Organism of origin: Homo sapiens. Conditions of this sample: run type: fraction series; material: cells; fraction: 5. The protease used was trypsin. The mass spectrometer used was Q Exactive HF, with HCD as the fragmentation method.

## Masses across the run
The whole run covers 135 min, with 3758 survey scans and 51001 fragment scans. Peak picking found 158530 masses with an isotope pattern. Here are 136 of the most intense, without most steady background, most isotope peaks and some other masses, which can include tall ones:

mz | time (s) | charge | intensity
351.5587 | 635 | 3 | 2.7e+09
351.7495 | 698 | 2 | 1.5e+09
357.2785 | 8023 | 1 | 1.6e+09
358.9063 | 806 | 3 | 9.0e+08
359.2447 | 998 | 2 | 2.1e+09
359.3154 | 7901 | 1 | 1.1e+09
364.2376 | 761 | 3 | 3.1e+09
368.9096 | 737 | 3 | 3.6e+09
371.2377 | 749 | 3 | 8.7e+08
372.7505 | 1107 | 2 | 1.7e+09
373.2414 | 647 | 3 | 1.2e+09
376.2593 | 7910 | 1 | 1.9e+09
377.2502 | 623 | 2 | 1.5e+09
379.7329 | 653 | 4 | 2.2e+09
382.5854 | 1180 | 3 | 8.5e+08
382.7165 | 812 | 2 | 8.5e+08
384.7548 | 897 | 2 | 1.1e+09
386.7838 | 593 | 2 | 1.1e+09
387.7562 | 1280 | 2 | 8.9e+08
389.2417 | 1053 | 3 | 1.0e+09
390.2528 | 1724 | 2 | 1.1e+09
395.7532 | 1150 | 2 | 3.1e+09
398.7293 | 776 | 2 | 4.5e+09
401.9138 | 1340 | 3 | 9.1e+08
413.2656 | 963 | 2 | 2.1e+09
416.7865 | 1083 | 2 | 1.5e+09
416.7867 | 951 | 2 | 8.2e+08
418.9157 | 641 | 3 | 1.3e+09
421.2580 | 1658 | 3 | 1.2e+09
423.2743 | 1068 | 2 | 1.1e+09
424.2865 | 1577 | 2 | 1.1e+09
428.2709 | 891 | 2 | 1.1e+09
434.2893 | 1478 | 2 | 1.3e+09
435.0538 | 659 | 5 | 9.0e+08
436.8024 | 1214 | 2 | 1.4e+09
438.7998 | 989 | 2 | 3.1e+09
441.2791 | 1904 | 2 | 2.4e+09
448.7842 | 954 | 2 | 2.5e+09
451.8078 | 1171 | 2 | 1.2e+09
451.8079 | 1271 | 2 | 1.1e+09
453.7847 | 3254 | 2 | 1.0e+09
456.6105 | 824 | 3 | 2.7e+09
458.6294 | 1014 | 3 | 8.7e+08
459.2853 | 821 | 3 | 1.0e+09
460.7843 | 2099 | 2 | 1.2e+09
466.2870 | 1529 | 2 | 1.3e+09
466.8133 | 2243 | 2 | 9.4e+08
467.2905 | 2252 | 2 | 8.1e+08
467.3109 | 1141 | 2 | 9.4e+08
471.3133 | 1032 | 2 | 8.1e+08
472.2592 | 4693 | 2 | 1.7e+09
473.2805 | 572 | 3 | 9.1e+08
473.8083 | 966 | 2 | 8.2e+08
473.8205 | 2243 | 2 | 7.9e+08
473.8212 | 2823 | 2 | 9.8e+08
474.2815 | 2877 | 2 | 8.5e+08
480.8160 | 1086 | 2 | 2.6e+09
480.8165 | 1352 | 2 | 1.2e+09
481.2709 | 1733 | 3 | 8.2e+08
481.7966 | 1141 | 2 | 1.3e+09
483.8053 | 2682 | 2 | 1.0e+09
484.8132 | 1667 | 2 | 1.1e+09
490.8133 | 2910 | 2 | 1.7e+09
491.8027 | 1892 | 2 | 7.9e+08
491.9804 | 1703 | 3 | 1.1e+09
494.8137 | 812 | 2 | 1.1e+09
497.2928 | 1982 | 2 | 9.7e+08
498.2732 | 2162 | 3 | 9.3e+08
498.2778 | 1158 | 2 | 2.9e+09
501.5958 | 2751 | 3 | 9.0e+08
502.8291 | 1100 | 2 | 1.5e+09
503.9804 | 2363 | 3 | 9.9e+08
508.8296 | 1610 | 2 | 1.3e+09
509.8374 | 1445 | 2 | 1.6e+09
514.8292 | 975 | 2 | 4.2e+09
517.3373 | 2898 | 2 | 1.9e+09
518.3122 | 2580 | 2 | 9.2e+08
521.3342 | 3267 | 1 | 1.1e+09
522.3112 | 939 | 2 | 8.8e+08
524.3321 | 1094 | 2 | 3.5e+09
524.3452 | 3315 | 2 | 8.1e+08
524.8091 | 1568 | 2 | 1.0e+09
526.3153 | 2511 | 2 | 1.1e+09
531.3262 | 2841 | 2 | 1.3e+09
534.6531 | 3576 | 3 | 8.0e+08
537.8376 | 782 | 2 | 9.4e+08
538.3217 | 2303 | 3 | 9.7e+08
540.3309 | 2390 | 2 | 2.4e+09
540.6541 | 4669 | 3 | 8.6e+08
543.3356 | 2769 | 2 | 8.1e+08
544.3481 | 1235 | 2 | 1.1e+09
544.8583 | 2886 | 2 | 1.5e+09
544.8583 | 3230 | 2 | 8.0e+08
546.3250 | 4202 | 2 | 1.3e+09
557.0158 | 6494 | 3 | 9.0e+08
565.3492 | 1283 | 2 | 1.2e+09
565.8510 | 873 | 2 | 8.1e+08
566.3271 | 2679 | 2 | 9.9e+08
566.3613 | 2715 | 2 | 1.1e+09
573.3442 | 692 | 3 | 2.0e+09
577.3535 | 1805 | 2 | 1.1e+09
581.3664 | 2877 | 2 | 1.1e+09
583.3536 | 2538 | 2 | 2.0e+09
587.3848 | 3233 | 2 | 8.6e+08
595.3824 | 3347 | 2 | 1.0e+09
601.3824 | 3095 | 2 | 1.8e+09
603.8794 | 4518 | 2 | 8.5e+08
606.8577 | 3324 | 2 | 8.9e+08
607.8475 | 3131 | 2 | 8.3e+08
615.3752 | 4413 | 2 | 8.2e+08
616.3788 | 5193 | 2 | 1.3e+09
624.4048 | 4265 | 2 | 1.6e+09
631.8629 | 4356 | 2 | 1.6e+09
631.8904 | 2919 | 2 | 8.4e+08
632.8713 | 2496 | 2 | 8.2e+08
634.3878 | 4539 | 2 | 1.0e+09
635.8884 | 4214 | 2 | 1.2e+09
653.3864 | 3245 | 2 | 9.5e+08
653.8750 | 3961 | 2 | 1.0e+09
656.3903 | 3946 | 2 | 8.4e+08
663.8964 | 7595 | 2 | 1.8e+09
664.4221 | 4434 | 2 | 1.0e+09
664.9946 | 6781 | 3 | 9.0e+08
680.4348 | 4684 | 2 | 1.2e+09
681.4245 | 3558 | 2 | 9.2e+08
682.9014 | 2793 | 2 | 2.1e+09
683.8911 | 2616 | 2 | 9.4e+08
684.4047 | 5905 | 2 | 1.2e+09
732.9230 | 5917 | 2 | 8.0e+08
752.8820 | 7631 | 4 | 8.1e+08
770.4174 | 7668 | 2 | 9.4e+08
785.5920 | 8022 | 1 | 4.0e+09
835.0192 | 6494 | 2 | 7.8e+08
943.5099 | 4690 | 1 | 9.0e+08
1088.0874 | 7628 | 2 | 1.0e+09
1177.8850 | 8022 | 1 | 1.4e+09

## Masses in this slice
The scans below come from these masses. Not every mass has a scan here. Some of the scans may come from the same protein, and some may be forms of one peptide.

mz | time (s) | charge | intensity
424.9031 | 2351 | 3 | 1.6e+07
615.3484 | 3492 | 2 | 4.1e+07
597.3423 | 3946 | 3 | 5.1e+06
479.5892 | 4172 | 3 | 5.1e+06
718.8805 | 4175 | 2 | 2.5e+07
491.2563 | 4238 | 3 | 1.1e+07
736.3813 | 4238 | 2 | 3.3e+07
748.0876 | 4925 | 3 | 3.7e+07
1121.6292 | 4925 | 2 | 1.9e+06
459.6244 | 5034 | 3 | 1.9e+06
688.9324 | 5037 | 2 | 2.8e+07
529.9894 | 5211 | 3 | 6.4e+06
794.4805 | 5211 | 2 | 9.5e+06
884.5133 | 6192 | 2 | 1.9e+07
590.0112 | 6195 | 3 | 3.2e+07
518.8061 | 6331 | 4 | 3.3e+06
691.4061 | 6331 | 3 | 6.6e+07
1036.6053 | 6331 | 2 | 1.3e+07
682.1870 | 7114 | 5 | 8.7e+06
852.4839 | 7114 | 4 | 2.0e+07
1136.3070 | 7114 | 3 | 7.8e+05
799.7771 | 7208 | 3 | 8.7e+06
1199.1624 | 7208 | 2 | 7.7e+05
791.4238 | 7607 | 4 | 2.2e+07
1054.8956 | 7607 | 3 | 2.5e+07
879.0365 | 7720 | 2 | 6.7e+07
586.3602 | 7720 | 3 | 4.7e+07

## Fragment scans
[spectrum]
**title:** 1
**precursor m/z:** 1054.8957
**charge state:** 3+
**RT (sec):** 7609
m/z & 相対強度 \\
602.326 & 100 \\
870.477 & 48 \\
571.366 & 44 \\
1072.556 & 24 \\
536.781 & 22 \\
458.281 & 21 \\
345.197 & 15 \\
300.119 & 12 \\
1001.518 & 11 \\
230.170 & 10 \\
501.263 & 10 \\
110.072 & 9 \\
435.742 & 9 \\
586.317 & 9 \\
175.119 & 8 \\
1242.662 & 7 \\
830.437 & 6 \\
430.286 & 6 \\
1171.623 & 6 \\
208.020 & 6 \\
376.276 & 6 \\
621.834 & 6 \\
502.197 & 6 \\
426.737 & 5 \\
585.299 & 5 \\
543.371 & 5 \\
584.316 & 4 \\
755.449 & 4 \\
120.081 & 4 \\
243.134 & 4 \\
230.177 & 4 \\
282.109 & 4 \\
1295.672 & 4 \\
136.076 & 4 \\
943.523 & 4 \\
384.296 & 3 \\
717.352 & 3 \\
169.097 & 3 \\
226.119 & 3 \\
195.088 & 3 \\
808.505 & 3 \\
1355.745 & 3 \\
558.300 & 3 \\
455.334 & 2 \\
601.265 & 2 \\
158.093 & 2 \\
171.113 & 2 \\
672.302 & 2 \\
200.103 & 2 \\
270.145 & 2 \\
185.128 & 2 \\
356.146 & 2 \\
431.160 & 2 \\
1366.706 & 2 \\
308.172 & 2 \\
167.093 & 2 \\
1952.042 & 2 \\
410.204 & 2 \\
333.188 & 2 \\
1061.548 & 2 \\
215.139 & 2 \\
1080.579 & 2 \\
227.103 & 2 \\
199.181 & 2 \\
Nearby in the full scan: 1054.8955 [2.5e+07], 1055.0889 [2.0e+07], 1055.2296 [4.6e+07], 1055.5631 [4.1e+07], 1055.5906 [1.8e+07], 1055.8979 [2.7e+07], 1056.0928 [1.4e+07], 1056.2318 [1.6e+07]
Assignments: {"y1+": 175.119, "y3+": 333.188, "y6+": 602.326, "y7+": 717.352, "y8+": 830.437, "y9+": 943.523, "y10+": 1080.579, "y13+": 1295.672, "y14+": 1366.706, "b1+": 345.197, "b2+": 458.281, "b3+": 571.366, "b5+": 755.449, "b6+": 870.477, "b7+": 1001.518, "b8+": 1072.556, "b9+": 1171.623, "b10+": 1242.662, "b11+": 1355.745, "y1-NH3+": 158.093, "y6-H2O+": 584.316, "y6-NH3+": 585.299, "a2+": 430.286, "a3+": 543.371, "int GH-CO": 167.093, "int PA": 169.097, "int AV": 171.113, "int AL": 185.128, "int GH": 195.088, "int AQ": 200.103, "int LE-CO": 215.139, "int LE": 243.134, "int PAT": 270.145, "int PSD-H2O": 282.109, "int PSD": 300.119, "int GHI": 308.172, "int PSDM": 431.160, "int PSDMA": 502.197, "int PSDMAV": 601.265, "H immonium": 110.072, "intact tag": 230.170}
Candidate peptides: {"[TMT6plex]-DLLPSDMAVALLEAQAGTGHIIDPATSAR": 0.99}
Source protein: Plectin (PLEC, Q15149)

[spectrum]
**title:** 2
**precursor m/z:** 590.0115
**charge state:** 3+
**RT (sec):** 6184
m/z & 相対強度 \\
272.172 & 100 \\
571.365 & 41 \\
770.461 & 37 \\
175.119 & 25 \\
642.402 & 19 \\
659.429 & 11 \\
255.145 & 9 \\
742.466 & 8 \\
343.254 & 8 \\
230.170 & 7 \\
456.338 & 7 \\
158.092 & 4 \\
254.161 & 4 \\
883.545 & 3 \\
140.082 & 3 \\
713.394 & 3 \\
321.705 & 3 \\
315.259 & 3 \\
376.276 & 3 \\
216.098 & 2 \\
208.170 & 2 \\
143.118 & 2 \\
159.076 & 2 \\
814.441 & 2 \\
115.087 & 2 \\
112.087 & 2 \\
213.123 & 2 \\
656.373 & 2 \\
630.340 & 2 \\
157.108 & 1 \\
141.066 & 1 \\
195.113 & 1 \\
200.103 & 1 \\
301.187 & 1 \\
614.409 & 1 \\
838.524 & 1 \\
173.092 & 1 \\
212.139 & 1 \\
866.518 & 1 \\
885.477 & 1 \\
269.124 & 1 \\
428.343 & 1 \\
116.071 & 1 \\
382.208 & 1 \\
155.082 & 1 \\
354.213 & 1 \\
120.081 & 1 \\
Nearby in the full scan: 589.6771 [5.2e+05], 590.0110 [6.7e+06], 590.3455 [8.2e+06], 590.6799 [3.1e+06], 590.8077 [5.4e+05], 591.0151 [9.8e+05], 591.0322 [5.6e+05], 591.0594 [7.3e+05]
Assignments: {"y1+": 175.119, "y2+": 272.172, "y6+": 656.373, "y7+": 713.394, "y8+": 814.441, "y9+": 885.477, "b1+": 343.254, "b2+": 456.338, "b3+": 571.365, "b4+": 642.402, "b5+": 770.461, "b6+": 883.545, "y1-H2O+": 157.108, "y1-NH3+": 158.092, "y2-H2O+": 254.161, "y2-NH3+": 255.145, "b6-NH3+": 866.518, "a1+": 315.259, "a2+": 428.343, "a4+": 614.409, "a5+": 742.466, "int TG-H2O": 141.066, "int AT-H2O": 155.082, "int TG": 159.076, "int AT": 173.092, "int AQ": 200.103, "int TGG": 216.098, "R-NH3 immonium": 112.087, "intact tag": 230.170}
Candidate peptides: {"[TMT6plex]-LLDAQLATGGIVDPR": 0.99}
Source protein: Plectin (PLEC, Q15149)

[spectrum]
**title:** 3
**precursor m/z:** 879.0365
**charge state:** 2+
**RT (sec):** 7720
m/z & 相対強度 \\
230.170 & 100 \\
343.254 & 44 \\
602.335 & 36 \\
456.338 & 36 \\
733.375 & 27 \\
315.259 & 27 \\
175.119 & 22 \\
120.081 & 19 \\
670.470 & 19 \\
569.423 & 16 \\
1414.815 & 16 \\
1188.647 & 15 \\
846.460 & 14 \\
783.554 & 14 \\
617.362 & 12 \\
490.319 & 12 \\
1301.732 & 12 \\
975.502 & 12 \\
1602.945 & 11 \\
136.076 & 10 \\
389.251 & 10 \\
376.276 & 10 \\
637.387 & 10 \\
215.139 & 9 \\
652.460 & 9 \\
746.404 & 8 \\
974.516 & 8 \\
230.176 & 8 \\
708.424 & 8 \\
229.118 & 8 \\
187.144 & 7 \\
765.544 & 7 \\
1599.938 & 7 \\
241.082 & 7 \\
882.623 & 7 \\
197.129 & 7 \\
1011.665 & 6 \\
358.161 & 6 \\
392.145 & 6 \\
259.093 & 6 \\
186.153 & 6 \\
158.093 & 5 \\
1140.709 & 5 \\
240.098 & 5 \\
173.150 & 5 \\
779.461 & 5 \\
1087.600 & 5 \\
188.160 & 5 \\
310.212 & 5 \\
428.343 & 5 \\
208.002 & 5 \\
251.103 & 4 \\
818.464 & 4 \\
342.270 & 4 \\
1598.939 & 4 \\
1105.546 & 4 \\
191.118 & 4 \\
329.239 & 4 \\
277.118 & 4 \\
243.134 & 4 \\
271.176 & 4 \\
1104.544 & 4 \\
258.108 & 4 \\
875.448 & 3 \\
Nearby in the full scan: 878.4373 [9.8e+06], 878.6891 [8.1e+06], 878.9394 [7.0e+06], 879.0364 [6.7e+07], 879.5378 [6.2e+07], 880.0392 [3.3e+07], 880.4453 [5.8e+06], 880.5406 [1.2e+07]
Assignments: {"y1+": 175.119, "y3+": 389.251, "y5+": 617.362, "y6+": 746.404, "y7+": 875.448, "y8+": 974.516, "y9+": 1087.600, "y10+": 1188.647, "y11+": 1301.732, "y12+": 1414.815, "b1+": 343.254, "b2+": 456.338, "b3+": 569.423, "b4+": 670.470, "b5+": 783.554, "b6+": 882.623, "b7+": 1011.665, "b8+": 1140.709, "y1-NH3+": 158.093, "y2-NH3+": 271.176, "b4-H2O+": 652.460, "b5-H2O+": 765.544, "a1+": 315.259, "a2+": 428.343, "int IT-CO": 187.144, "int IT-H2O": 197.129, "int IT": 215.139, "int VE": 229.118, "int EE-H2O": 241.082, "int EE": 259.093, "int VEE": 358.161, "intact tag": 230.170}
Candidate peptides: {"[TMT6plex]-ILITIVEEVETLR": 0.99}
Source protein: Plectin (PLEC, Q15149)

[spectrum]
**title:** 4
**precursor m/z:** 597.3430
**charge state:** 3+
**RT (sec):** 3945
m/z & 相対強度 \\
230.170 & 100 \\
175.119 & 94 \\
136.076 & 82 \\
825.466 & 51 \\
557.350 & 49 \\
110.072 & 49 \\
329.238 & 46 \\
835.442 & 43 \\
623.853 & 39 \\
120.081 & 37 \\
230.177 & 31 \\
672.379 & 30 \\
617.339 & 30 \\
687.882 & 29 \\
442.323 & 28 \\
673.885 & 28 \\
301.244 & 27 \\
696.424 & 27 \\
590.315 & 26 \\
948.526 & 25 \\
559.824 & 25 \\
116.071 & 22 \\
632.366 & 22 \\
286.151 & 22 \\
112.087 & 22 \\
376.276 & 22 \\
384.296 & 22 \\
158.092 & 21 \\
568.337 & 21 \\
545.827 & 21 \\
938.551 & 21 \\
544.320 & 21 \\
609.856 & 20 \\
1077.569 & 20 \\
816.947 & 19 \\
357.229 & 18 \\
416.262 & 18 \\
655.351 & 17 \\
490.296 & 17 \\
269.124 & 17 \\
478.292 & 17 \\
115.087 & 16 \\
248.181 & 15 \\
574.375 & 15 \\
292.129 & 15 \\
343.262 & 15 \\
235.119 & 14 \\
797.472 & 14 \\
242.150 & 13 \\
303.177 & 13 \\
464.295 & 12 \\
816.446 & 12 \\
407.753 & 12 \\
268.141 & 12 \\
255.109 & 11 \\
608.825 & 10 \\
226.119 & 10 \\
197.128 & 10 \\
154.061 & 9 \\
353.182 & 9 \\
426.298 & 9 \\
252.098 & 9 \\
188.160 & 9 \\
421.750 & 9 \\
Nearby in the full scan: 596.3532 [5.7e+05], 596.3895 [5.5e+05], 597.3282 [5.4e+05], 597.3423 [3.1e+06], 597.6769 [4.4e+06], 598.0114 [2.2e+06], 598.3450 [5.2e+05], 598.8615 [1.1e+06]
Assignments: {"y1+": 175.119, "y2+": 303.177, "y3+": 416.262, "y4+": 544.320, "y5+": 672.379, "y6+": 835.442, "y7+": 948.526, "y8+": 1077.569, "y9++": 617.339, "b1+": 329.238, "b2+": 442.323, "b3+": 557.350, "b4++": 357.229, "b5++": 421.750, "b6++": 478.292, "b7++": 559.824, "b8++": 623.853, "b9++": 687.882, "y1-NH3+": 158.092, "y2-NH3+": 286.151, "y5-NH3+": 655.351, "y9-NH3++": 608.825, "b4-NH3+": 696.424, "b5-NH3+": 825.466, "b6-NH3+": 938.551, "a1+": 301.244, "int QL": 242.150, "int YQ": 292.129, "R-NH3 immonium": 112.087, "Y immonium": 136.076, "intact tag": 230.170}
Candidate peptides: {"[TMT6plex]-VIDRELYQQLQR": 0.99}
Source protein: Plectin (PLEC, Q15149)

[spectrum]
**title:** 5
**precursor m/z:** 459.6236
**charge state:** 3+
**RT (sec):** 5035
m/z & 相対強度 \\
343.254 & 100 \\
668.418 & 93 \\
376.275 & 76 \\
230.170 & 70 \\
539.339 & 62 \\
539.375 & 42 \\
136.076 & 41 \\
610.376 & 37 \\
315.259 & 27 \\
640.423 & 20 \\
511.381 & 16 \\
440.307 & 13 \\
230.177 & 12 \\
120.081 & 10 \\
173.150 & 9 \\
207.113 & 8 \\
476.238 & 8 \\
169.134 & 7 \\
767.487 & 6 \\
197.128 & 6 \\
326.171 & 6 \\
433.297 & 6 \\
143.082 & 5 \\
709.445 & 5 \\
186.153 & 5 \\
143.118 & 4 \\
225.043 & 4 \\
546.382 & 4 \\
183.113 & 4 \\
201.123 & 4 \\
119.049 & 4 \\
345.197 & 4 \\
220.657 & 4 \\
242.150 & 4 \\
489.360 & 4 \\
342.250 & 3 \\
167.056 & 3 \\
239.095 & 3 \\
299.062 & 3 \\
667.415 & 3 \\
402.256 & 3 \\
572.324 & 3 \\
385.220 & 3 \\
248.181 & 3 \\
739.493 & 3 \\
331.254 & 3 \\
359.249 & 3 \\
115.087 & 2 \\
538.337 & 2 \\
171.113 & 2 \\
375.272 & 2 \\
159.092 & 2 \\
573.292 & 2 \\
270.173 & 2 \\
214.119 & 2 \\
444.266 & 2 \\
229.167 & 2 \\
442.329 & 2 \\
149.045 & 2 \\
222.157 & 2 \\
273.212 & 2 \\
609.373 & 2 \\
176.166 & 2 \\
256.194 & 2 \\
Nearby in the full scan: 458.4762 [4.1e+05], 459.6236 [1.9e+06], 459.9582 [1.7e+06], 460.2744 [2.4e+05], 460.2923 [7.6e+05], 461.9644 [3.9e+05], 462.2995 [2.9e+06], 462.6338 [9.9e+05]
Assignments: {"y1+": 376.275, "y2+": 539.339, "y2++": 270.173, "y3+": 610.376, "y4+": 709.445, "b1+": 343.254, "b2+": 440.307, "b3+": 539.375, "b4+": 668.418, "b5+": 767.487, "y1-NH3+": 359.249, "a1+": 315.259, "a3+": 511.381, "a4+": 640.423, "a5+": 739.493, "int VA-CO": 143.118, "int PV-CO": 169.134, "int VA": 171.113, "int PV": 197.128, "int PVE": 326.171, "Y immonium": 136.076, "intact tag": 230.170}
Candidate peptides: {"[TMT6plex]-LPVEVAYK[TMT6plex]": 0.99}
Source protein: Plectin (PLEC, Q15149)

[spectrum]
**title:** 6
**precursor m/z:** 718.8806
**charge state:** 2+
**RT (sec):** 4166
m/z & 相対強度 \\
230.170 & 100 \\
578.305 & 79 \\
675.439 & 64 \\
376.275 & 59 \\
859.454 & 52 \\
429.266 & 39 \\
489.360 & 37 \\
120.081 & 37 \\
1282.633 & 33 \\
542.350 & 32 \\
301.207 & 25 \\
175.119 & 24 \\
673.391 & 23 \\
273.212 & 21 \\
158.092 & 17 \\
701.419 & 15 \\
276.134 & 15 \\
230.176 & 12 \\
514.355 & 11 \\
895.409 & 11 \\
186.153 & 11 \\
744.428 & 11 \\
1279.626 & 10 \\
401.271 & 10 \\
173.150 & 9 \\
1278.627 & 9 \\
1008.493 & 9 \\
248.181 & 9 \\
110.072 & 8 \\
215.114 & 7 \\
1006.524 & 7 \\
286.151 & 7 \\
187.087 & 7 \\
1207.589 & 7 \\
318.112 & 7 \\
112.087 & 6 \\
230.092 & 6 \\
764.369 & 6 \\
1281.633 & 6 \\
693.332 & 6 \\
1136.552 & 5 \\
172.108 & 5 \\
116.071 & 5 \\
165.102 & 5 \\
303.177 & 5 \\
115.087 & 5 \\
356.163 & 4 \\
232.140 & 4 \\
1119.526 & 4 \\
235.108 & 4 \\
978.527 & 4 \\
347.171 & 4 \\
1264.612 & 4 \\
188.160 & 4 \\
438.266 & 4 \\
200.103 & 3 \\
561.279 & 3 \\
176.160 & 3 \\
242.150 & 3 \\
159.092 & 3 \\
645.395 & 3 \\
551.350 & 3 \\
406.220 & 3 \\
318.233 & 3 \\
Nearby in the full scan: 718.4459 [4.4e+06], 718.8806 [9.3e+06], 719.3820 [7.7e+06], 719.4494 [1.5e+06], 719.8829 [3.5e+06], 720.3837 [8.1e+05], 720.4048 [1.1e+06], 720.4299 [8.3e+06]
Assignments: {"y1+": 175.119, "y2+": 232.140, "y3+": 303.177, "y5+": 578.305, "y6+": 693.332, "y6++": 347.171, "y7+": 764.369, "y8+": 895.409, "y9+": 1008.493, "y10+": 1136.552, "b1+": 301.207, "b2+": 429.266, "b3+": 542.350, "b4+": 673.391, "b5+": 744.428, "b6+": 859.454, "b7+": 1006.524, "y1-NH3+": 158.092, "y2-NH3+": 215.114, "y3-NH3+": 286.151, "y5-NH3+": 561.279, "y10-NH3+": 1119.526, "a1+": 273.212, "a2+": 401.271, "a3+": 514.355, "a4+": 645.395, "a7+": 978.527, "int QA-CO": 172.108, "int QA": 200.103, "int QL": 242.150, "int FQ": 276.134, "int MAD": 318.112, "R-NH3 immonium": 112.087, "F immonium": 120.081, "intact tag": 230.170}
Candidate peptides: {"[TMT6plex]-AQLMADFQAGR": 0.99}
Source protein: Plectin (PLEC, Q15149)

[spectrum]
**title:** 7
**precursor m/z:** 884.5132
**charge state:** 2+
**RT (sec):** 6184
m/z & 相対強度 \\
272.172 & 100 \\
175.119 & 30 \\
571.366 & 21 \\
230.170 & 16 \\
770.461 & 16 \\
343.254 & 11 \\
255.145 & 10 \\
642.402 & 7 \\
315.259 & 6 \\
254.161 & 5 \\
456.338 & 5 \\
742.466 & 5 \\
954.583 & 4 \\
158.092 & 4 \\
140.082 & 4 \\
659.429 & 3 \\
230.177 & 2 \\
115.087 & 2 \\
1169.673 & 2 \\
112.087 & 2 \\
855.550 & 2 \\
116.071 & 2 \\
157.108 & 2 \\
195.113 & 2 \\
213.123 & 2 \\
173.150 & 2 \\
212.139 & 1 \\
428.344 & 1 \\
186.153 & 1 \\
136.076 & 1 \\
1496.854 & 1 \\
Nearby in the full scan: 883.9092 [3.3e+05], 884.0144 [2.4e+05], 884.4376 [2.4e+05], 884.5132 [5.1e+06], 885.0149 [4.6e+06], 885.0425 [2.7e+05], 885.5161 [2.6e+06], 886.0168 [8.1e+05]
The same neutral mass as scan 2, in a different charge state and at about the same time. The peaks in common include that scan's b1+, b2+, b3+, b4+, b5+, y1+ and y2+.
Assignments: {"y1+": 175.119, "y2+": 272.172, "b1+": 343.254, "b2+": 456.338, "b3+": 571.366, "b4+": 642.402, "b5+": 770.461, "b7+": 954.583, "b10+": 1169.673, "b13+": 1496.854, "y1-H2O+": 157.108, "y1-NH3+": 158.092, "y2-H2O+": 254.161, "y2-NH3+": 255.145, "a1+": 315.259, "a2+": 428.344, "a5+": 742.466, "R-NH3 immonium": 112.087, "intact tag": 230.170}
Candidate peptides: {"[TMT6plex]-LLDAQLATGGIVDPR": 0.99}
Source protein: Plectin (PLEC, Q15149)

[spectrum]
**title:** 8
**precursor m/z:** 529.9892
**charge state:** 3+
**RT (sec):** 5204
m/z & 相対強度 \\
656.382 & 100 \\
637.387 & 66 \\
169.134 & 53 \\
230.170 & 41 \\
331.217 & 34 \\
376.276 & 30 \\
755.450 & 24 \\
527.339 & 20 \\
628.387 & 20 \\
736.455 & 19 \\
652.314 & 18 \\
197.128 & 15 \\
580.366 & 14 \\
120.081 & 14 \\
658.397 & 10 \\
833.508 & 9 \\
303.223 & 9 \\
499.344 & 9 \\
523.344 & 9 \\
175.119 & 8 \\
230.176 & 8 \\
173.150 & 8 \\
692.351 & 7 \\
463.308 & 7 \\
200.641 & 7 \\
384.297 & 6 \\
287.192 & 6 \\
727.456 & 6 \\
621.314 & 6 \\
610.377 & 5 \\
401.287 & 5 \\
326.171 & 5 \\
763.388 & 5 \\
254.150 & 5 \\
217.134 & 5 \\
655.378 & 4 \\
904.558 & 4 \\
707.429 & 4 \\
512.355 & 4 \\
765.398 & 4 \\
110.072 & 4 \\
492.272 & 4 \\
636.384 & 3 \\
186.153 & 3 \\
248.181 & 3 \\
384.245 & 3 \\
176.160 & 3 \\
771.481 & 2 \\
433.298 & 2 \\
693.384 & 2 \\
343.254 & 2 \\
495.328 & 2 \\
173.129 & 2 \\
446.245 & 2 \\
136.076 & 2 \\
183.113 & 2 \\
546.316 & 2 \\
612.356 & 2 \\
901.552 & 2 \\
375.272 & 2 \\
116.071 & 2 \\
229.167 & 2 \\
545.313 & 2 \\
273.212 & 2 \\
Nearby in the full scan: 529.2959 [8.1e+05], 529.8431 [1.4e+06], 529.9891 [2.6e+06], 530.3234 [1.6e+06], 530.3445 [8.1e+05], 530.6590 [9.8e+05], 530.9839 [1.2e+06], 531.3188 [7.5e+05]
Assignments: {"y1+": 376.276, "y2+": 523.344, "y3+": 580.366, "y4+": 637.387, "y5+": 736.455, "y6+": 833.508, "b1+": 331.217, "b3+": 527.339, "b4+": 656.382, "b5+": 755.450, "a1+": 303.223, "a3+": 499.344, "a4+": 628.387, "a5+": 727.456, "int PV-CO": 169.134, "int PV": 197.128, "int PVG": 254.150, "int PVE": 326.171, "F immonium": 120.081, "intact tag": 230.170}
Candidate peptides: {"[TMT6plex]-TPVEVPVGGFK[TMT6plex]": 0.99}
Source protein: Plectin (PLEC, Q15149)

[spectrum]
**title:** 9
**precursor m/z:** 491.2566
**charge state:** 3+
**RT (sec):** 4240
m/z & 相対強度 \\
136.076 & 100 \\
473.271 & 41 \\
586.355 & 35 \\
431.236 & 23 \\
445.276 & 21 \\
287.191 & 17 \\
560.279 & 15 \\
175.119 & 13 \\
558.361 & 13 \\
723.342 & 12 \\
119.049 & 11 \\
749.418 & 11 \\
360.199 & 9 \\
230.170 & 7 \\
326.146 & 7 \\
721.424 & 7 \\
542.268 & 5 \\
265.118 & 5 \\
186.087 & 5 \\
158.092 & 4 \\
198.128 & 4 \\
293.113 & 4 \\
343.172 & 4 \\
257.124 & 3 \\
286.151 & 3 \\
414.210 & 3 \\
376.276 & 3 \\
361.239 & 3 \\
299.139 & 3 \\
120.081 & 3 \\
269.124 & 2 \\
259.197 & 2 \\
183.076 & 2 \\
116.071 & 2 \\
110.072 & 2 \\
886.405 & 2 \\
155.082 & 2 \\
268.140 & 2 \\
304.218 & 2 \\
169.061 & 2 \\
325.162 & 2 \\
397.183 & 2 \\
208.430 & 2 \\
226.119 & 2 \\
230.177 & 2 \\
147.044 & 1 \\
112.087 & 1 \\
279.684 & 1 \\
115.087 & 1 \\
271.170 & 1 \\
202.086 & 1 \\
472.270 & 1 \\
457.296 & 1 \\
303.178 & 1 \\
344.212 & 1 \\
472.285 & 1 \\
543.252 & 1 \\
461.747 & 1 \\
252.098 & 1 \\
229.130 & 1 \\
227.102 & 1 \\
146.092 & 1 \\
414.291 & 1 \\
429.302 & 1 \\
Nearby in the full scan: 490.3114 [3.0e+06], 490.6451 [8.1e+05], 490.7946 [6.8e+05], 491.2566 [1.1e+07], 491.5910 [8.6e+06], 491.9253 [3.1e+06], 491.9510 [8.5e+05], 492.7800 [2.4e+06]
Assignments: {"y1+": 175.119, "y2+": 303.178, "y3+": 360.199, "y4+": 431.236, "y5+": 560.279, "y6+": 723.342, "y7+": 886.405, "b1+": 287.191, "b2+": 473.271, "b3+": 586.355, "b4+": 749.418, "y1-NH3+": 158.092, "y2-NH3+": 286.151, "y3-NH3+": 343.172, "y4-NH3+": 414.210, "y5-H2O+": 542.268, "y5-NH3+": 543.252, "a1+": 259.197, "a2+": 445.276, "a3+": 558.361, "a4+": 721.424, "int GQ": 186.087, "int AGQ": 257.124, "int YE-CO": 265.118, "int YE": 293.113, "R-NH3 immonium": 112.087, "Y immonium": 136.076, "intact tag": 230.170}
Candidate peptides: {"[TMT6plex]-GWLYYEAGQR": 0.99}
Source protein: Plectin (PLEC, Q15149)

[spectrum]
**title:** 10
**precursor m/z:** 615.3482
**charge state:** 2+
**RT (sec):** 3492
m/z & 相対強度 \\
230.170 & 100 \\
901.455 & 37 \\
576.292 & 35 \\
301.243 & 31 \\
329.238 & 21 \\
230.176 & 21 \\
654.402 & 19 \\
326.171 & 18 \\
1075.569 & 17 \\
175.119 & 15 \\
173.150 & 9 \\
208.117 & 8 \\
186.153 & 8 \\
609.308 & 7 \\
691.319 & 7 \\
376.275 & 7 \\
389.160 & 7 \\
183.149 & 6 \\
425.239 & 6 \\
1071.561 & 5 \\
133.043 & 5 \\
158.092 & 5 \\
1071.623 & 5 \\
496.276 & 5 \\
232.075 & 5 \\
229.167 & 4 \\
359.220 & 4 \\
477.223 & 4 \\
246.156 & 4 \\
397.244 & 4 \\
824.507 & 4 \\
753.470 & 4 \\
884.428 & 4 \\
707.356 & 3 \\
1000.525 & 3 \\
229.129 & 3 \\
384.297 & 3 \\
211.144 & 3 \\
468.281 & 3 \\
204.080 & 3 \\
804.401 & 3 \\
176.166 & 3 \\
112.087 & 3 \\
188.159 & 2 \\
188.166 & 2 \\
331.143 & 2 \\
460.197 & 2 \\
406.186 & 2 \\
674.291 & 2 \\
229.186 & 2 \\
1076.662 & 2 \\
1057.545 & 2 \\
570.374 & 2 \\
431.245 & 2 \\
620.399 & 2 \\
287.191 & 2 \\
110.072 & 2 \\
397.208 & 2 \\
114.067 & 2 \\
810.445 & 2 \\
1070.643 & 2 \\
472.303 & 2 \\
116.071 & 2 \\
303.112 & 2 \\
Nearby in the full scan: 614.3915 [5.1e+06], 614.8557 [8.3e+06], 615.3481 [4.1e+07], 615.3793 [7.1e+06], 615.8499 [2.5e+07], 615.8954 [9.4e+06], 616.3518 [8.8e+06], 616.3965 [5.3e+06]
Assignments: {"y1+": 175.119, "y2+": 246.156, "y3+": 406.186, "y4+": 477.223, "y5+": 576.292, "y6+": 691.319, "y7+": 804.401, "y8+": 901.455, "b1+": 329.238, "b4+": 654.402, "b5+": 753.470, "b6+": 824.507, "y1-NH3+": 158.092, "y2-NH3+": 229.129, "y3-NH3+": 389.160, "y4-NH3+": 460.197, "y6-NH3+": 674.291, "y8-NH3+": 884.428, "a1+": 301.243, "int PL-CO": 183.149, "int AC[Carbamidomethyl]-CO": 204.080, "int PL": 211.144, "int AC[Carbamidomethyl]": 232.075, "int AC[Carbamidomethyl]A": 303.112, "int PLD": 326.171, "int VAC[Carbamidomethyl]": 331.143, "int PLDV": 425.239, "int PLDVA": 496.276, "R-NH3 immonium": 112.087, "C(cam) immonium": 133.043, "intact tag": 230.170}
Candidate peptides: {"[TMT6plex]-VPLDVAC[Carbamidomethyl]AR": 0.99}
Source protein: Plectin (PLEC, Q15149)

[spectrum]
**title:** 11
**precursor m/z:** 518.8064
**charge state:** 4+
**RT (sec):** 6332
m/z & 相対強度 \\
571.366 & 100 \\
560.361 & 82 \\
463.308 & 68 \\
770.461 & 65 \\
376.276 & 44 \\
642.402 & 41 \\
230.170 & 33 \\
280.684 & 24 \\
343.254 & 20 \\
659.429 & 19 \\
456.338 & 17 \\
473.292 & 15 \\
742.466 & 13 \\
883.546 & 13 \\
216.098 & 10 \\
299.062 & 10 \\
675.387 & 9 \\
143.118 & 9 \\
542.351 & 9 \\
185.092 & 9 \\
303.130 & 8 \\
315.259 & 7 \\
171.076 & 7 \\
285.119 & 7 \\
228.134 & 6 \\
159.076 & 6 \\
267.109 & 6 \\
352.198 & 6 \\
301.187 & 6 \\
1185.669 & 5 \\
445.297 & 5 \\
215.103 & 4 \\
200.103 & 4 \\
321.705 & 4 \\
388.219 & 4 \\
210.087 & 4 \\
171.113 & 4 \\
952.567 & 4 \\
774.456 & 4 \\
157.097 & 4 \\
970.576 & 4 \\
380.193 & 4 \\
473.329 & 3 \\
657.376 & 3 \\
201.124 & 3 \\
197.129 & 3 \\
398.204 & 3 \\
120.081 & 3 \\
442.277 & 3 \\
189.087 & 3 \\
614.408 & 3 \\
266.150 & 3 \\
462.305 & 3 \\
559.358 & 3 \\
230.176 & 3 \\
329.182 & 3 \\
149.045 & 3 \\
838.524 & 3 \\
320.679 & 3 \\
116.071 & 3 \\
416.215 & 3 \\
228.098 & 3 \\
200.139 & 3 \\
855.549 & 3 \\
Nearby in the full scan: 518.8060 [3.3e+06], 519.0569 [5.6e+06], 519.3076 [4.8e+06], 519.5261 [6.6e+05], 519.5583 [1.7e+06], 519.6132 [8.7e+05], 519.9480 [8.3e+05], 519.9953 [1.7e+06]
Assignments: {"y1+": 376.276, "y2+": 463.308, "y3+": 560.361, "y3++": 280.684, "y4+": 675.387, "y5+": 774.456, "b1+": 343.254, "b2+": 456.338, "b3+": 571.366, "b4+": 642.402, "b5+": 770.461, "b6+": 883.546, "b7+": 970.576, "b10+": 1185.669, "y2-H2O+": 445.297, "y3-H2O+": 542.351, "y4-H2O+": 657.376, "b7-H2O+": 952.567, "a1+": 315.259, "a4+": 614.408, "a5+": 742.466, "a6+": 855.549, "int GI-CO": 143.118, "int PS-CO": 157.097, "int TG": 159.076, "int ST-H2O": 171.076, "int GI": 171.113, "int PS": 185.092, "int ST": 189.087, "int AQ": 200.103, "int LS": 201.124, "int VD": 215.103, "int TGG": 216.098, "int GGI": 228.134, "int STGG": 303.130, "int QLS": 329.182, "intact tag": 230.170}
Candidate peptides: {"[TMT6plex]-LLDAQLSTGGIVDPSK[TMT6plex]": 0.99}
Source protein: Plectin (PLEC, Q15149)

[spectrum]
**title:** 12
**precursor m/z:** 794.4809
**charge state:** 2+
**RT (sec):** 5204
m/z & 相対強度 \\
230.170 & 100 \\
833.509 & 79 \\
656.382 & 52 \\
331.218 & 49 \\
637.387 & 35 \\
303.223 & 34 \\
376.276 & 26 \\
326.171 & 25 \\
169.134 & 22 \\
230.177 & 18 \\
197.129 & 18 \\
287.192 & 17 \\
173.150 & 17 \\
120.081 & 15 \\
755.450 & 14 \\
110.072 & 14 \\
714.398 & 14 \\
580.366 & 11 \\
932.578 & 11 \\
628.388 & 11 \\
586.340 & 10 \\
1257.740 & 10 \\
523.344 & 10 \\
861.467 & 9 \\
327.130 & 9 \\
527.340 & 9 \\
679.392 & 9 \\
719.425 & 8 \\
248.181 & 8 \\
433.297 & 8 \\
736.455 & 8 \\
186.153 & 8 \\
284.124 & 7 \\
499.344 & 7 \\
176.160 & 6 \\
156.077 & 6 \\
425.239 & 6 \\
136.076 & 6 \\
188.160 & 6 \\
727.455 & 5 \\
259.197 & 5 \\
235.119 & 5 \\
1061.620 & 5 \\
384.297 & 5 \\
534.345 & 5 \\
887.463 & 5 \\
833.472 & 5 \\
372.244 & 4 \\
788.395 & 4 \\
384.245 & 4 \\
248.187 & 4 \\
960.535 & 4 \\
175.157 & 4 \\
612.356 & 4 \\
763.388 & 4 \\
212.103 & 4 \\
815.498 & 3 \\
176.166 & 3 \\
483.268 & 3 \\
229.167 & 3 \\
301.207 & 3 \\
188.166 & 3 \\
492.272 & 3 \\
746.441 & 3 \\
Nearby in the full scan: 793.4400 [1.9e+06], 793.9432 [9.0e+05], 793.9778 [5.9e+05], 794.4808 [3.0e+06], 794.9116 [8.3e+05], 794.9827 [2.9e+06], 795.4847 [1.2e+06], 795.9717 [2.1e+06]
The same neutral mass as scan 8, at another charge and at about the same time. The peaks in common include that scan's b4+, b5+, y1+, y2+, y3+, y4+, y5+ and y6+.
Assignments: {"y1+": 376.276, "y2+": 523.344, "y3+": 580.366, "y4+": 637.387, "y5+": 736.455, "y6+": 833.509, "y7+": 932.578, "y8+": 1061.620, "y10+": 1257.740, "b1+": 331.218, "b3+": 527.340, "b4+": 656.382, "b5+": 755.450, "y5-NH3+": 719.425, "a1+": 303.223, "a3+": 499.344, "a4+": 628.388, "a5+": 727.455, "int PV-CO": 169.134, "int PV": 197.129, "int PVE": 326.171, "int PVEV": 425.239, "F immonium": 120.081, "intact tag": 230.170}
Candidate peptides: {"[TMT6plex]-TPVEVPVGGFK[TMT6plex]": 0.99}
Source protein: Plectin (PLEC, Q15149)

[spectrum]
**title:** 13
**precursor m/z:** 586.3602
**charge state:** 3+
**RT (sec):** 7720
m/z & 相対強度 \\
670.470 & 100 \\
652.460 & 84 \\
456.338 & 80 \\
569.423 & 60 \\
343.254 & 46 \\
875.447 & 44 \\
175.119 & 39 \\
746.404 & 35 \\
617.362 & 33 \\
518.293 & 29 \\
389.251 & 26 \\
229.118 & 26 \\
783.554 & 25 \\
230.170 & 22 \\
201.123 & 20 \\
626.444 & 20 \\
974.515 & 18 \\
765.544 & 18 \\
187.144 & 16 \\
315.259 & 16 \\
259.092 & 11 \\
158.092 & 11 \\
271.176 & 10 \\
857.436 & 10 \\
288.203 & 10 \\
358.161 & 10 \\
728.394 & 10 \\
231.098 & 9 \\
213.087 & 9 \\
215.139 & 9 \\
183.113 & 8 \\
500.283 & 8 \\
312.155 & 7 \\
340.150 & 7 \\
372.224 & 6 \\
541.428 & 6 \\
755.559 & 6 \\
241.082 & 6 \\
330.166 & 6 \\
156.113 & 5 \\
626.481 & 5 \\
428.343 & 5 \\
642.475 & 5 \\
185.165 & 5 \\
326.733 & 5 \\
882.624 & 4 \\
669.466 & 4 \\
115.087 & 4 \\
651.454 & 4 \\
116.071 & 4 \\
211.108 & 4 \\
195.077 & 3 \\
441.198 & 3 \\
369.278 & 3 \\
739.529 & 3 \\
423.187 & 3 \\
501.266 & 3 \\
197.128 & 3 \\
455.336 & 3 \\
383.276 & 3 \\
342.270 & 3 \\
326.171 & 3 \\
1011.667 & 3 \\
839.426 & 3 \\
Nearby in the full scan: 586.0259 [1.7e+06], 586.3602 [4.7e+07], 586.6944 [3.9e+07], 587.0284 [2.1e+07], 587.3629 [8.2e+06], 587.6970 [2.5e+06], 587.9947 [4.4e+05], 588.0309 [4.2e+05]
Same neutral mass as scan 3, at another charge and at about the same time. Recurring here: that scan's b6+, b7+, y1+, y3+, y5+, y6+, y7+ and y8+.
Assignments: {"y1+": 175.119, "y2+": 288.203, "y3+": 389.251, "y4+": 518.293, "y5+": 617.362, "y6+": 746.404, "y7+": 875.447, "y8+": 974.515, "b1+": 343.254, "b2+": 456.338, "b3+": 569.423, "b4+": 670.470, "b5+": 783.554, "b6+": 882.624, "b7+": 1011.667, "y1-NH3+": 158.092, "y2-NH3+": 271.176, "y3-NH3+": 372.224, "y4-H2O+": 500.283, "y4-NH3+": 501.266, "y6-H2O+": 728.394, "y7-H2O+": 857.436, "b4-H2O+": 652.460, "b5-H2O+": 765.544, "a1+": 315.259, "a2+": 428.343, "a3+": 541.428, "a4+": 642.475, "a5+": 755.559, "int IT-CO": 187.144, "int IT-H2O": 197.128, "int VE-CO": 201.123, "int VE-H2O": 211.108, "int ET-H2O": 213.087, "int IT": 215.139, "int VE": 229.118, "int ET": 231.098, "int EE-H2O": 241.082, "int EE": 259.092, "int VET-H2O": 312.155, "int VET": 330.166, "int VEE-H2O": 340.150, "int VEE": 358.161, "intact tag": 230.170}
Candidate peptides: {"[TMT6plex]-ILITIVEEVETLR": 0.99}
Source protein: Plectin (PLEC, Q15149)

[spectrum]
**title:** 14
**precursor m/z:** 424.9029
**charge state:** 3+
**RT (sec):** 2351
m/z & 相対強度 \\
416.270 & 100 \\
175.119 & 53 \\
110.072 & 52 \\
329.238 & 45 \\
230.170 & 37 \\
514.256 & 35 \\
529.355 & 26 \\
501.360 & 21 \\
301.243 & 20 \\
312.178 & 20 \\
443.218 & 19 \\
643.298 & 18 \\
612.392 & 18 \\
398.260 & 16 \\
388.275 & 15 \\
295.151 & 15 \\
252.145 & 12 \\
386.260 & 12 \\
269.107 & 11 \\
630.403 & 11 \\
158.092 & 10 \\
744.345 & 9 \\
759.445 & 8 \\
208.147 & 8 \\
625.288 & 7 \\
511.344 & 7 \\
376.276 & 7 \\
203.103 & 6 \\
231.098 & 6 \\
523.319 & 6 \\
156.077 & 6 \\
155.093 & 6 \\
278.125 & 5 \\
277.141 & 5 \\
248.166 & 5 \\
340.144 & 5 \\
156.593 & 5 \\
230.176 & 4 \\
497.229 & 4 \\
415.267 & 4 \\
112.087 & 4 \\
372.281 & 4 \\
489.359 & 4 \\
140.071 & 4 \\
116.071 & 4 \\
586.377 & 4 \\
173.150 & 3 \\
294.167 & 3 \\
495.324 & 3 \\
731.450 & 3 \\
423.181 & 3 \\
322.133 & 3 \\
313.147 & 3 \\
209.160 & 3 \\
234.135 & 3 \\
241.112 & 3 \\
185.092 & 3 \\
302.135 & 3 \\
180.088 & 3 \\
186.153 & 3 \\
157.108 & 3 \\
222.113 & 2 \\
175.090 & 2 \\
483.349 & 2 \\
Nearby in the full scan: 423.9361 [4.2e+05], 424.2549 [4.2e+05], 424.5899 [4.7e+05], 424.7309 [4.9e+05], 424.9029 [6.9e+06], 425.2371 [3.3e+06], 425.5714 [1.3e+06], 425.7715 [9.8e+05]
Assignments: {"y1+": 175.119, "y2+": 312.178, "y2++": 156.593, "y3+": 443.218, "y3++": 222.113, "y4+": 514.256, "y5+": 643.298, "y6+": 744.345, "b1+": 329.238, "b2+": 416.270, "b3+": 529.355, "b4+": 630.403, "b5+": 759.445, "y1-H2O+": 157.108, "y1-NH3+": 158.092, "y2-H2O+": 294.167, "y2-NH3+": 295.151, "y4-NH3+": 497.229, "y5-H2O+": 625.288, "y5-H2O++": 313.147, "b2-H2O+": 398.260, "b3-H2O+": 511.344, "b4-H2O+": 612.392, "a1+": 301.243, "a2+": 388.275, "a3+": 501.360, "a5+": 731.450, "int TE-CO": 203.103, "int TE": 231.098, "int MH-CO": 241.112, "int MH": 269.107, "int TEA": 302.135, "int AMH": 340.144, "H immonium": 110.072, "R-NH3 immonium": 112.087, "intact tag": 230.170}
Candidate peptides: {"[TMT6plex]-VSITEAMHR": 0.99}
Source protein: Plectin (PLEC, Q15149)

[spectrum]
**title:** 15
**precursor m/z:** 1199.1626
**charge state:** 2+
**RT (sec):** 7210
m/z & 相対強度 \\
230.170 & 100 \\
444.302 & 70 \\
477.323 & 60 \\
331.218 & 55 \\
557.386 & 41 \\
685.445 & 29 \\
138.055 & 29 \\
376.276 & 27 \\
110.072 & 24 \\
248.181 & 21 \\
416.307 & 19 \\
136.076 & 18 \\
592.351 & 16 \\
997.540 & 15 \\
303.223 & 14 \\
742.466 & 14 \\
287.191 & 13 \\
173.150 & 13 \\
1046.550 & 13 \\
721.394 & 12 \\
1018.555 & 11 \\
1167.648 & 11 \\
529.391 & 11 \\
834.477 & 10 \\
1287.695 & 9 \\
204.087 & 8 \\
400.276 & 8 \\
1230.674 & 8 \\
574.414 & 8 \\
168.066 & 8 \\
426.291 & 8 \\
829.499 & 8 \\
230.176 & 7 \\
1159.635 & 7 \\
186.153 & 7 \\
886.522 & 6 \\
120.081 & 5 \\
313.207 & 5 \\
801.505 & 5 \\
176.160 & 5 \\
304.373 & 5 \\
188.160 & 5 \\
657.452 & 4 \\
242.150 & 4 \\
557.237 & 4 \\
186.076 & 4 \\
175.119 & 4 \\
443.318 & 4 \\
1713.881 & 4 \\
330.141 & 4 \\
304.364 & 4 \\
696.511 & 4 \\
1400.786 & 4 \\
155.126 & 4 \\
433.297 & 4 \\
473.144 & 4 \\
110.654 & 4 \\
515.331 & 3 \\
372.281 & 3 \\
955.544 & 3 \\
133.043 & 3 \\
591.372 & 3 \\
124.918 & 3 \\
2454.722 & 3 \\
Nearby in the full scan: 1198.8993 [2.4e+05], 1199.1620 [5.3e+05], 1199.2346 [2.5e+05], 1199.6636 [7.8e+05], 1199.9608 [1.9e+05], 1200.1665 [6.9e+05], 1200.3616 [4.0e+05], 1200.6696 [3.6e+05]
Assignments: {"y1+": 376.276, "y2+": 477.323, "y3+": 592.351, "y4+": 721.394, "y5+": 834.477, "y6+": 997.540, "y8+": 1167.648, "b1+": 331.218, "b2+": 444.302, "b3+": 557.386, "b4+": 685.445, "b5+": 742.466, "b6+": 829.499, "b7+": 886.522, "b8+": 1046.550, "b9+": 1159.635, "b10+": 1230.674, "b11+": 1287.695, "b12+": 1400.786, "b2-H2O+": 426.291, "a1+": 303.223, "a2+": 416.307, "a3+": 529.391, "a4+": 657.452, "a6+": 801.505, "a8+": 1018.555, "int LQ": 242.150, "int QGSG": 330.141, "C(cam) immonium": 133.043, "Y immonium": 136.076, "intact tag": 230.170}
Candidate peptides: {"[TMT6plex]-TLLQGSGC[Carbamidomethyl]LAGIYLEDTK[TMT6plex]": 0.99}
Source protein: Plectin (PLEC, Q15149)

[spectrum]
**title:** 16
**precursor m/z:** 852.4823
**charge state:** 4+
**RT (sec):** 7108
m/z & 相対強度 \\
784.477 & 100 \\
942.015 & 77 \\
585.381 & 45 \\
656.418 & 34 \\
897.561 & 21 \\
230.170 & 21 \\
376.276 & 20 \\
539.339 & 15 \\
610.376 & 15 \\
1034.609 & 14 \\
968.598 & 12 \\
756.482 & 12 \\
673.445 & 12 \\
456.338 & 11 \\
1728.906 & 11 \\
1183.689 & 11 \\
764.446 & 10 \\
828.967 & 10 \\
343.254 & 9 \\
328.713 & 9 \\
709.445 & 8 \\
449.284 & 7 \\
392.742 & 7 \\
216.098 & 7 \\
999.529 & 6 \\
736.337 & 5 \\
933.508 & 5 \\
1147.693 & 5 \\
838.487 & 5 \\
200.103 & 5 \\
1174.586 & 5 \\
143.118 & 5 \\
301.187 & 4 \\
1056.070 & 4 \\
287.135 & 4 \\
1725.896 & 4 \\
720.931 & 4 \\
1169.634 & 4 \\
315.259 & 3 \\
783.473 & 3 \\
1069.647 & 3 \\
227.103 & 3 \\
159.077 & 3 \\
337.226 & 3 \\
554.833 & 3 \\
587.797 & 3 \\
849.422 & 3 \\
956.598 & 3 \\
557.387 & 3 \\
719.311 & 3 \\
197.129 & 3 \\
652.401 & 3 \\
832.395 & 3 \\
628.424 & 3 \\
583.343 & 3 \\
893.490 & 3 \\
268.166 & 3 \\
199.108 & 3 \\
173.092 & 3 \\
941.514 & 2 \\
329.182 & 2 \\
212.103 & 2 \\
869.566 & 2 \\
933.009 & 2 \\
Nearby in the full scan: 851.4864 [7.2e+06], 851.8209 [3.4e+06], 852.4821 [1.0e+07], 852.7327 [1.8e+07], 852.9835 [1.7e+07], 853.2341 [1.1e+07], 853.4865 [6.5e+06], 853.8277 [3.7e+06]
Compared with scan 5, the neutral mass is about 2030.05 Da heavier. Recurring here: scan 5's b1+, y1+, y2+, y3+ and y4+.
Assignments: {"y1+": 376.276, "y2+": 539.339, "y3+": 610.376, "y4+": 709.445, "y5+": 838.487, "y7+": 1034.609, "y8+": 1147.693, "y9++": 652.401, "y10++": 720.931, "y11++": 764.446, "y12++": 828.967, "y13++": 893.490, "y14++": 942.015, "y15++": 999.529, "y16++": 1056.070, "y19++": 1169.634, "y24+++": 941.514, "b1+": 343.254, "b2+": 456.338, "b3+": 585.381, "b4+": 656.418, "b5+": 784.477, "b6+": 897.561, "b7+": 968.598, "b8+": 1069.647, "b10+": 1183.689, "y14-H2O++": 933.009, "y14-NH3++": 933.508, "a1+": 315.259, "a3+": 557.387, "a4+": 628.424, "a5+": 756.482, "a6+": 869.566, "int TG": 159.077, "int AT": 173.092, "int PV": 197.129, "int PE-CO": 199.108, "int AQ": 200.103, "int TGG": 216.098, "int PE": 227.103, "int ATGG": 287.135, "int TGGI": 329.182, "int PEESHR": 736.337, "intact tag": 230.170}
Candidate peptides: {"[TMT6plex]-LLEAQIATGGIIDPEESHRLPVEVAYK[TMT6plex]": 0.99}
Source protein: Plectin (PLEC, Q15149)

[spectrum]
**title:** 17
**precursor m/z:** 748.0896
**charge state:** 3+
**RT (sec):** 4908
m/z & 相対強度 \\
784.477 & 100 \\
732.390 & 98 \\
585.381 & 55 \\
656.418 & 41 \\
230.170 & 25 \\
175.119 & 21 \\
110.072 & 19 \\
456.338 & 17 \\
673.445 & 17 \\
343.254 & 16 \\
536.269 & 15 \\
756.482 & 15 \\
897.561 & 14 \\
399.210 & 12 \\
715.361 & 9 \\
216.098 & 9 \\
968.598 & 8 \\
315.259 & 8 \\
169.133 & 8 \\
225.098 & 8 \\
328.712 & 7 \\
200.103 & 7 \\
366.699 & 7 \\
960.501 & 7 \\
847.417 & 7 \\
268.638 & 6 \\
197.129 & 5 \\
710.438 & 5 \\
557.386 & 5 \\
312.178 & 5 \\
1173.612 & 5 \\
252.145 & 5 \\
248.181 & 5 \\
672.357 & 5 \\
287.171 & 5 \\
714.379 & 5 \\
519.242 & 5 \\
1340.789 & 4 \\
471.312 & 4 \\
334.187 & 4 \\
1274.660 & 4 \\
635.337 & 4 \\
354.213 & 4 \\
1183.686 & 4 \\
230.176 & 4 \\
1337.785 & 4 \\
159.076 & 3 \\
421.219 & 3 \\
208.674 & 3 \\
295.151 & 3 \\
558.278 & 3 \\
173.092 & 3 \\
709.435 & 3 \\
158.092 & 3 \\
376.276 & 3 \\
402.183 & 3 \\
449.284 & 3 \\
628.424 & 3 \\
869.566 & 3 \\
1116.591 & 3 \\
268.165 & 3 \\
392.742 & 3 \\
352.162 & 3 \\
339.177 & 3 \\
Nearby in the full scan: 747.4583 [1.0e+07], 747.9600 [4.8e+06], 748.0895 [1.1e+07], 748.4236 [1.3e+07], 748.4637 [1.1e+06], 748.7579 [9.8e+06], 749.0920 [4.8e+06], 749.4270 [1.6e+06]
Assignments: {"y1+": 175.119, "y2+": 312.178, "y3+": 399.210, "y4+": 536.269, "y4++": 268.638, "y5+": 635.337, "y6+": 732.390, "y6++": 366.699, "y7+": 847.417, "y8+": 960.501, "y10+": 1116.591, "y11+": 1173.612, "y12+": 1274.660, "b1+": 343.254, "b2+": 456.338, "b3+": 585.381, "b4+": 656.418, "b5+": 784.477, "b6+": 897.561, "b7+": 968.598, "b10+": 1183.686, "y1-NH3+": 158.092, "y2-NH3+": 295.151, "y4-NH3+": 519.242, "y6-H2O+": 714.379, "y6-NH3+": 715.361, "a1+": 315.259, "a3+": 557.386, "a4+": 628.424, "a5+": 756.482, "a6+": 869.566, "int TG": 159.076, "int PV-CO": 169.133, "int AT": 173.092, "int PV": 197.129, "int AQ": 200.103, "int TGG": 216.098, "int HS": 225.098, "int PVH": 334.187, "int PVHS": 421.219, "int PVHSH": 558.278, "H immonium": 110.072, "intact tag": 230.170}
Candidate peptides: {"[TMT6plex]-LLEAQIATGGVIDPVHSHR": 0.99}
Source protein: Plectin (PLEC, Q15149) (or a close relative)

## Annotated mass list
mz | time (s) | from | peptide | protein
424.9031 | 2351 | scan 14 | [TMT6plex]-VSITEAMHR | PLEC
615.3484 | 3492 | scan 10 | [TMT6plex]-VPLDVAC[Carbamidomethyl]AR | PLEC
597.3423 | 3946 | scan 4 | [TMT6plex]-VIDRELYQQLQR | PLEC
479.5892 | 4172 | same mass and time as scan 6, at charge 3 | [TMT6plex]-AQLMADFQAGR | PLEC
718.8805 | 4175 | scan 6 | [TMT6plex]-AQLMADFQAGR | PLEC
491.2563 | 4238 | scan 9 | [TMT6plex]-GWLYYEAGQR | PLEC
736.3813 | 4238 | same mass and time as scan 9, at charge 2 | [TMT6plex]-GWLYYEAGQR | PLEC
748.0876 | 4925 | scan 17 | [TMT6plex]-LLEAQIATGGVIDPVHSHR | PLEC (or a close relative)
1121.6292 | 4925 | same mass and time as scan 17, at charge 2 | [TMT6plex]-LLEAQIATGGVIDPVHSHR | PLEC (or a close relative)
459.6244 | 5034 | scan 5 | [TMT6plex]-LPVEVAYK[TMT6plex] | PLEC
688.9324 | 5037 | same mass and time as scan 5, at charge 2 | [TMT6plex]-LPVEVAYK[TMT6plex] | PLEC
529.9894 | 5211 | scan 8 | [TMT6plex]-TPVEVPVGGFK[TMT6plex] | PLEC
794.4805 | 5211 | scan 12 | [TMT6plex]-TPVEVPVGGFK[TMT6plex] | PLEC
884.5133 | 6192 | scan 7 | [TMT6plex]-LLDAQLATGGIVDPR | PLEC
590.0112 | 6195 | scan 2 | [TMT6plex]-LLDAQLATGGIVDPR | PLEC
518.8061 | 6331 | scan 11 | [TMT6plex]-LLDAQLSTGGIVDPSK[TMT6plex] | PLEC
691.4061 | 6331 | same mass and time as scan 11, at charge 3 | [TMT6plex]-LLDAQLSTGGIVDPSK[TMT6plex] | PLEC
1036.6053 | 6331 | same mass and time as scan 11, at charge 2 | [TMT6plex]-LLDAQLSTGGIVDPSK[TMT6plex] | PLEC
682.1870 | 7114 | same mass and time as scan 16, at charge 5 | [TMT6plex]-LLEAQIATGGIIDPEESHRLPVEVAYK[TMT6plex] | PLEC
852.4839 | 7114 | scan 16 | [TMT6plex]-LLEAQIATGGIIDPEESHRLPVEVAYK[TMT6plex] | PLEC
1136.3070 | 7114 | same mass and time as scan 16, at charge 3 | [TMT6plex]-LLEAQIATGGIIDPEESHRLPVEVAYK[TMT6plex] | PLEC
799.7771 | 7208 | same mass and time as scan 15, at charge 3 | [TMT6plex]-TLLQGSGC[Carbamidomethyl]LAGIYLEDTK[TMT6plex] | PLEC
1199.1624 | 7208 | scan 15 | [TMT6plex]-TLLQGSGC[Carbamidomethyl]LAGIYLEDTK[TMT6plex] | PLEC
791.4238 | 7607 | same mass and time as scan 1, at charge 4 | [TMT6plex]-DLLPSDMAVALLEAQAGTGHIIDPATSAR | PLEC
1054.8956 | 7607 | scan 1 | [TMT6plex]-DLLPSDMAVALLEAQAGTGHIIDPATSAR | PLEC
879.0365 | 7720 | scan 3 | [TMT6plex]-ILITIVEEVETLR | PLEC
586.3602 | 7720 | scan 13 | [TMT6plex]-ILITIVEEVETLR | PLEC

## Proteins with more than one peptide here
- Scans 1, 2, 3, 4, 5, 6, 7, 8, 9, 10, 11, 12, 13, 14, 15, 16 and 17: 14 peptides of Plectin (PLEC, Q15149). These scans cover residues 2942-2960, 3128-3139, 3184-3212, 3270-3285, 3289-3297, 3374-3384, 3424-3436, 3486-3503, 3739-3749, 3936-3950, 4179-4205, 4429-4437 and 4514-4523 of its 4684 residues. 1 of the peptides could also come from a close relative.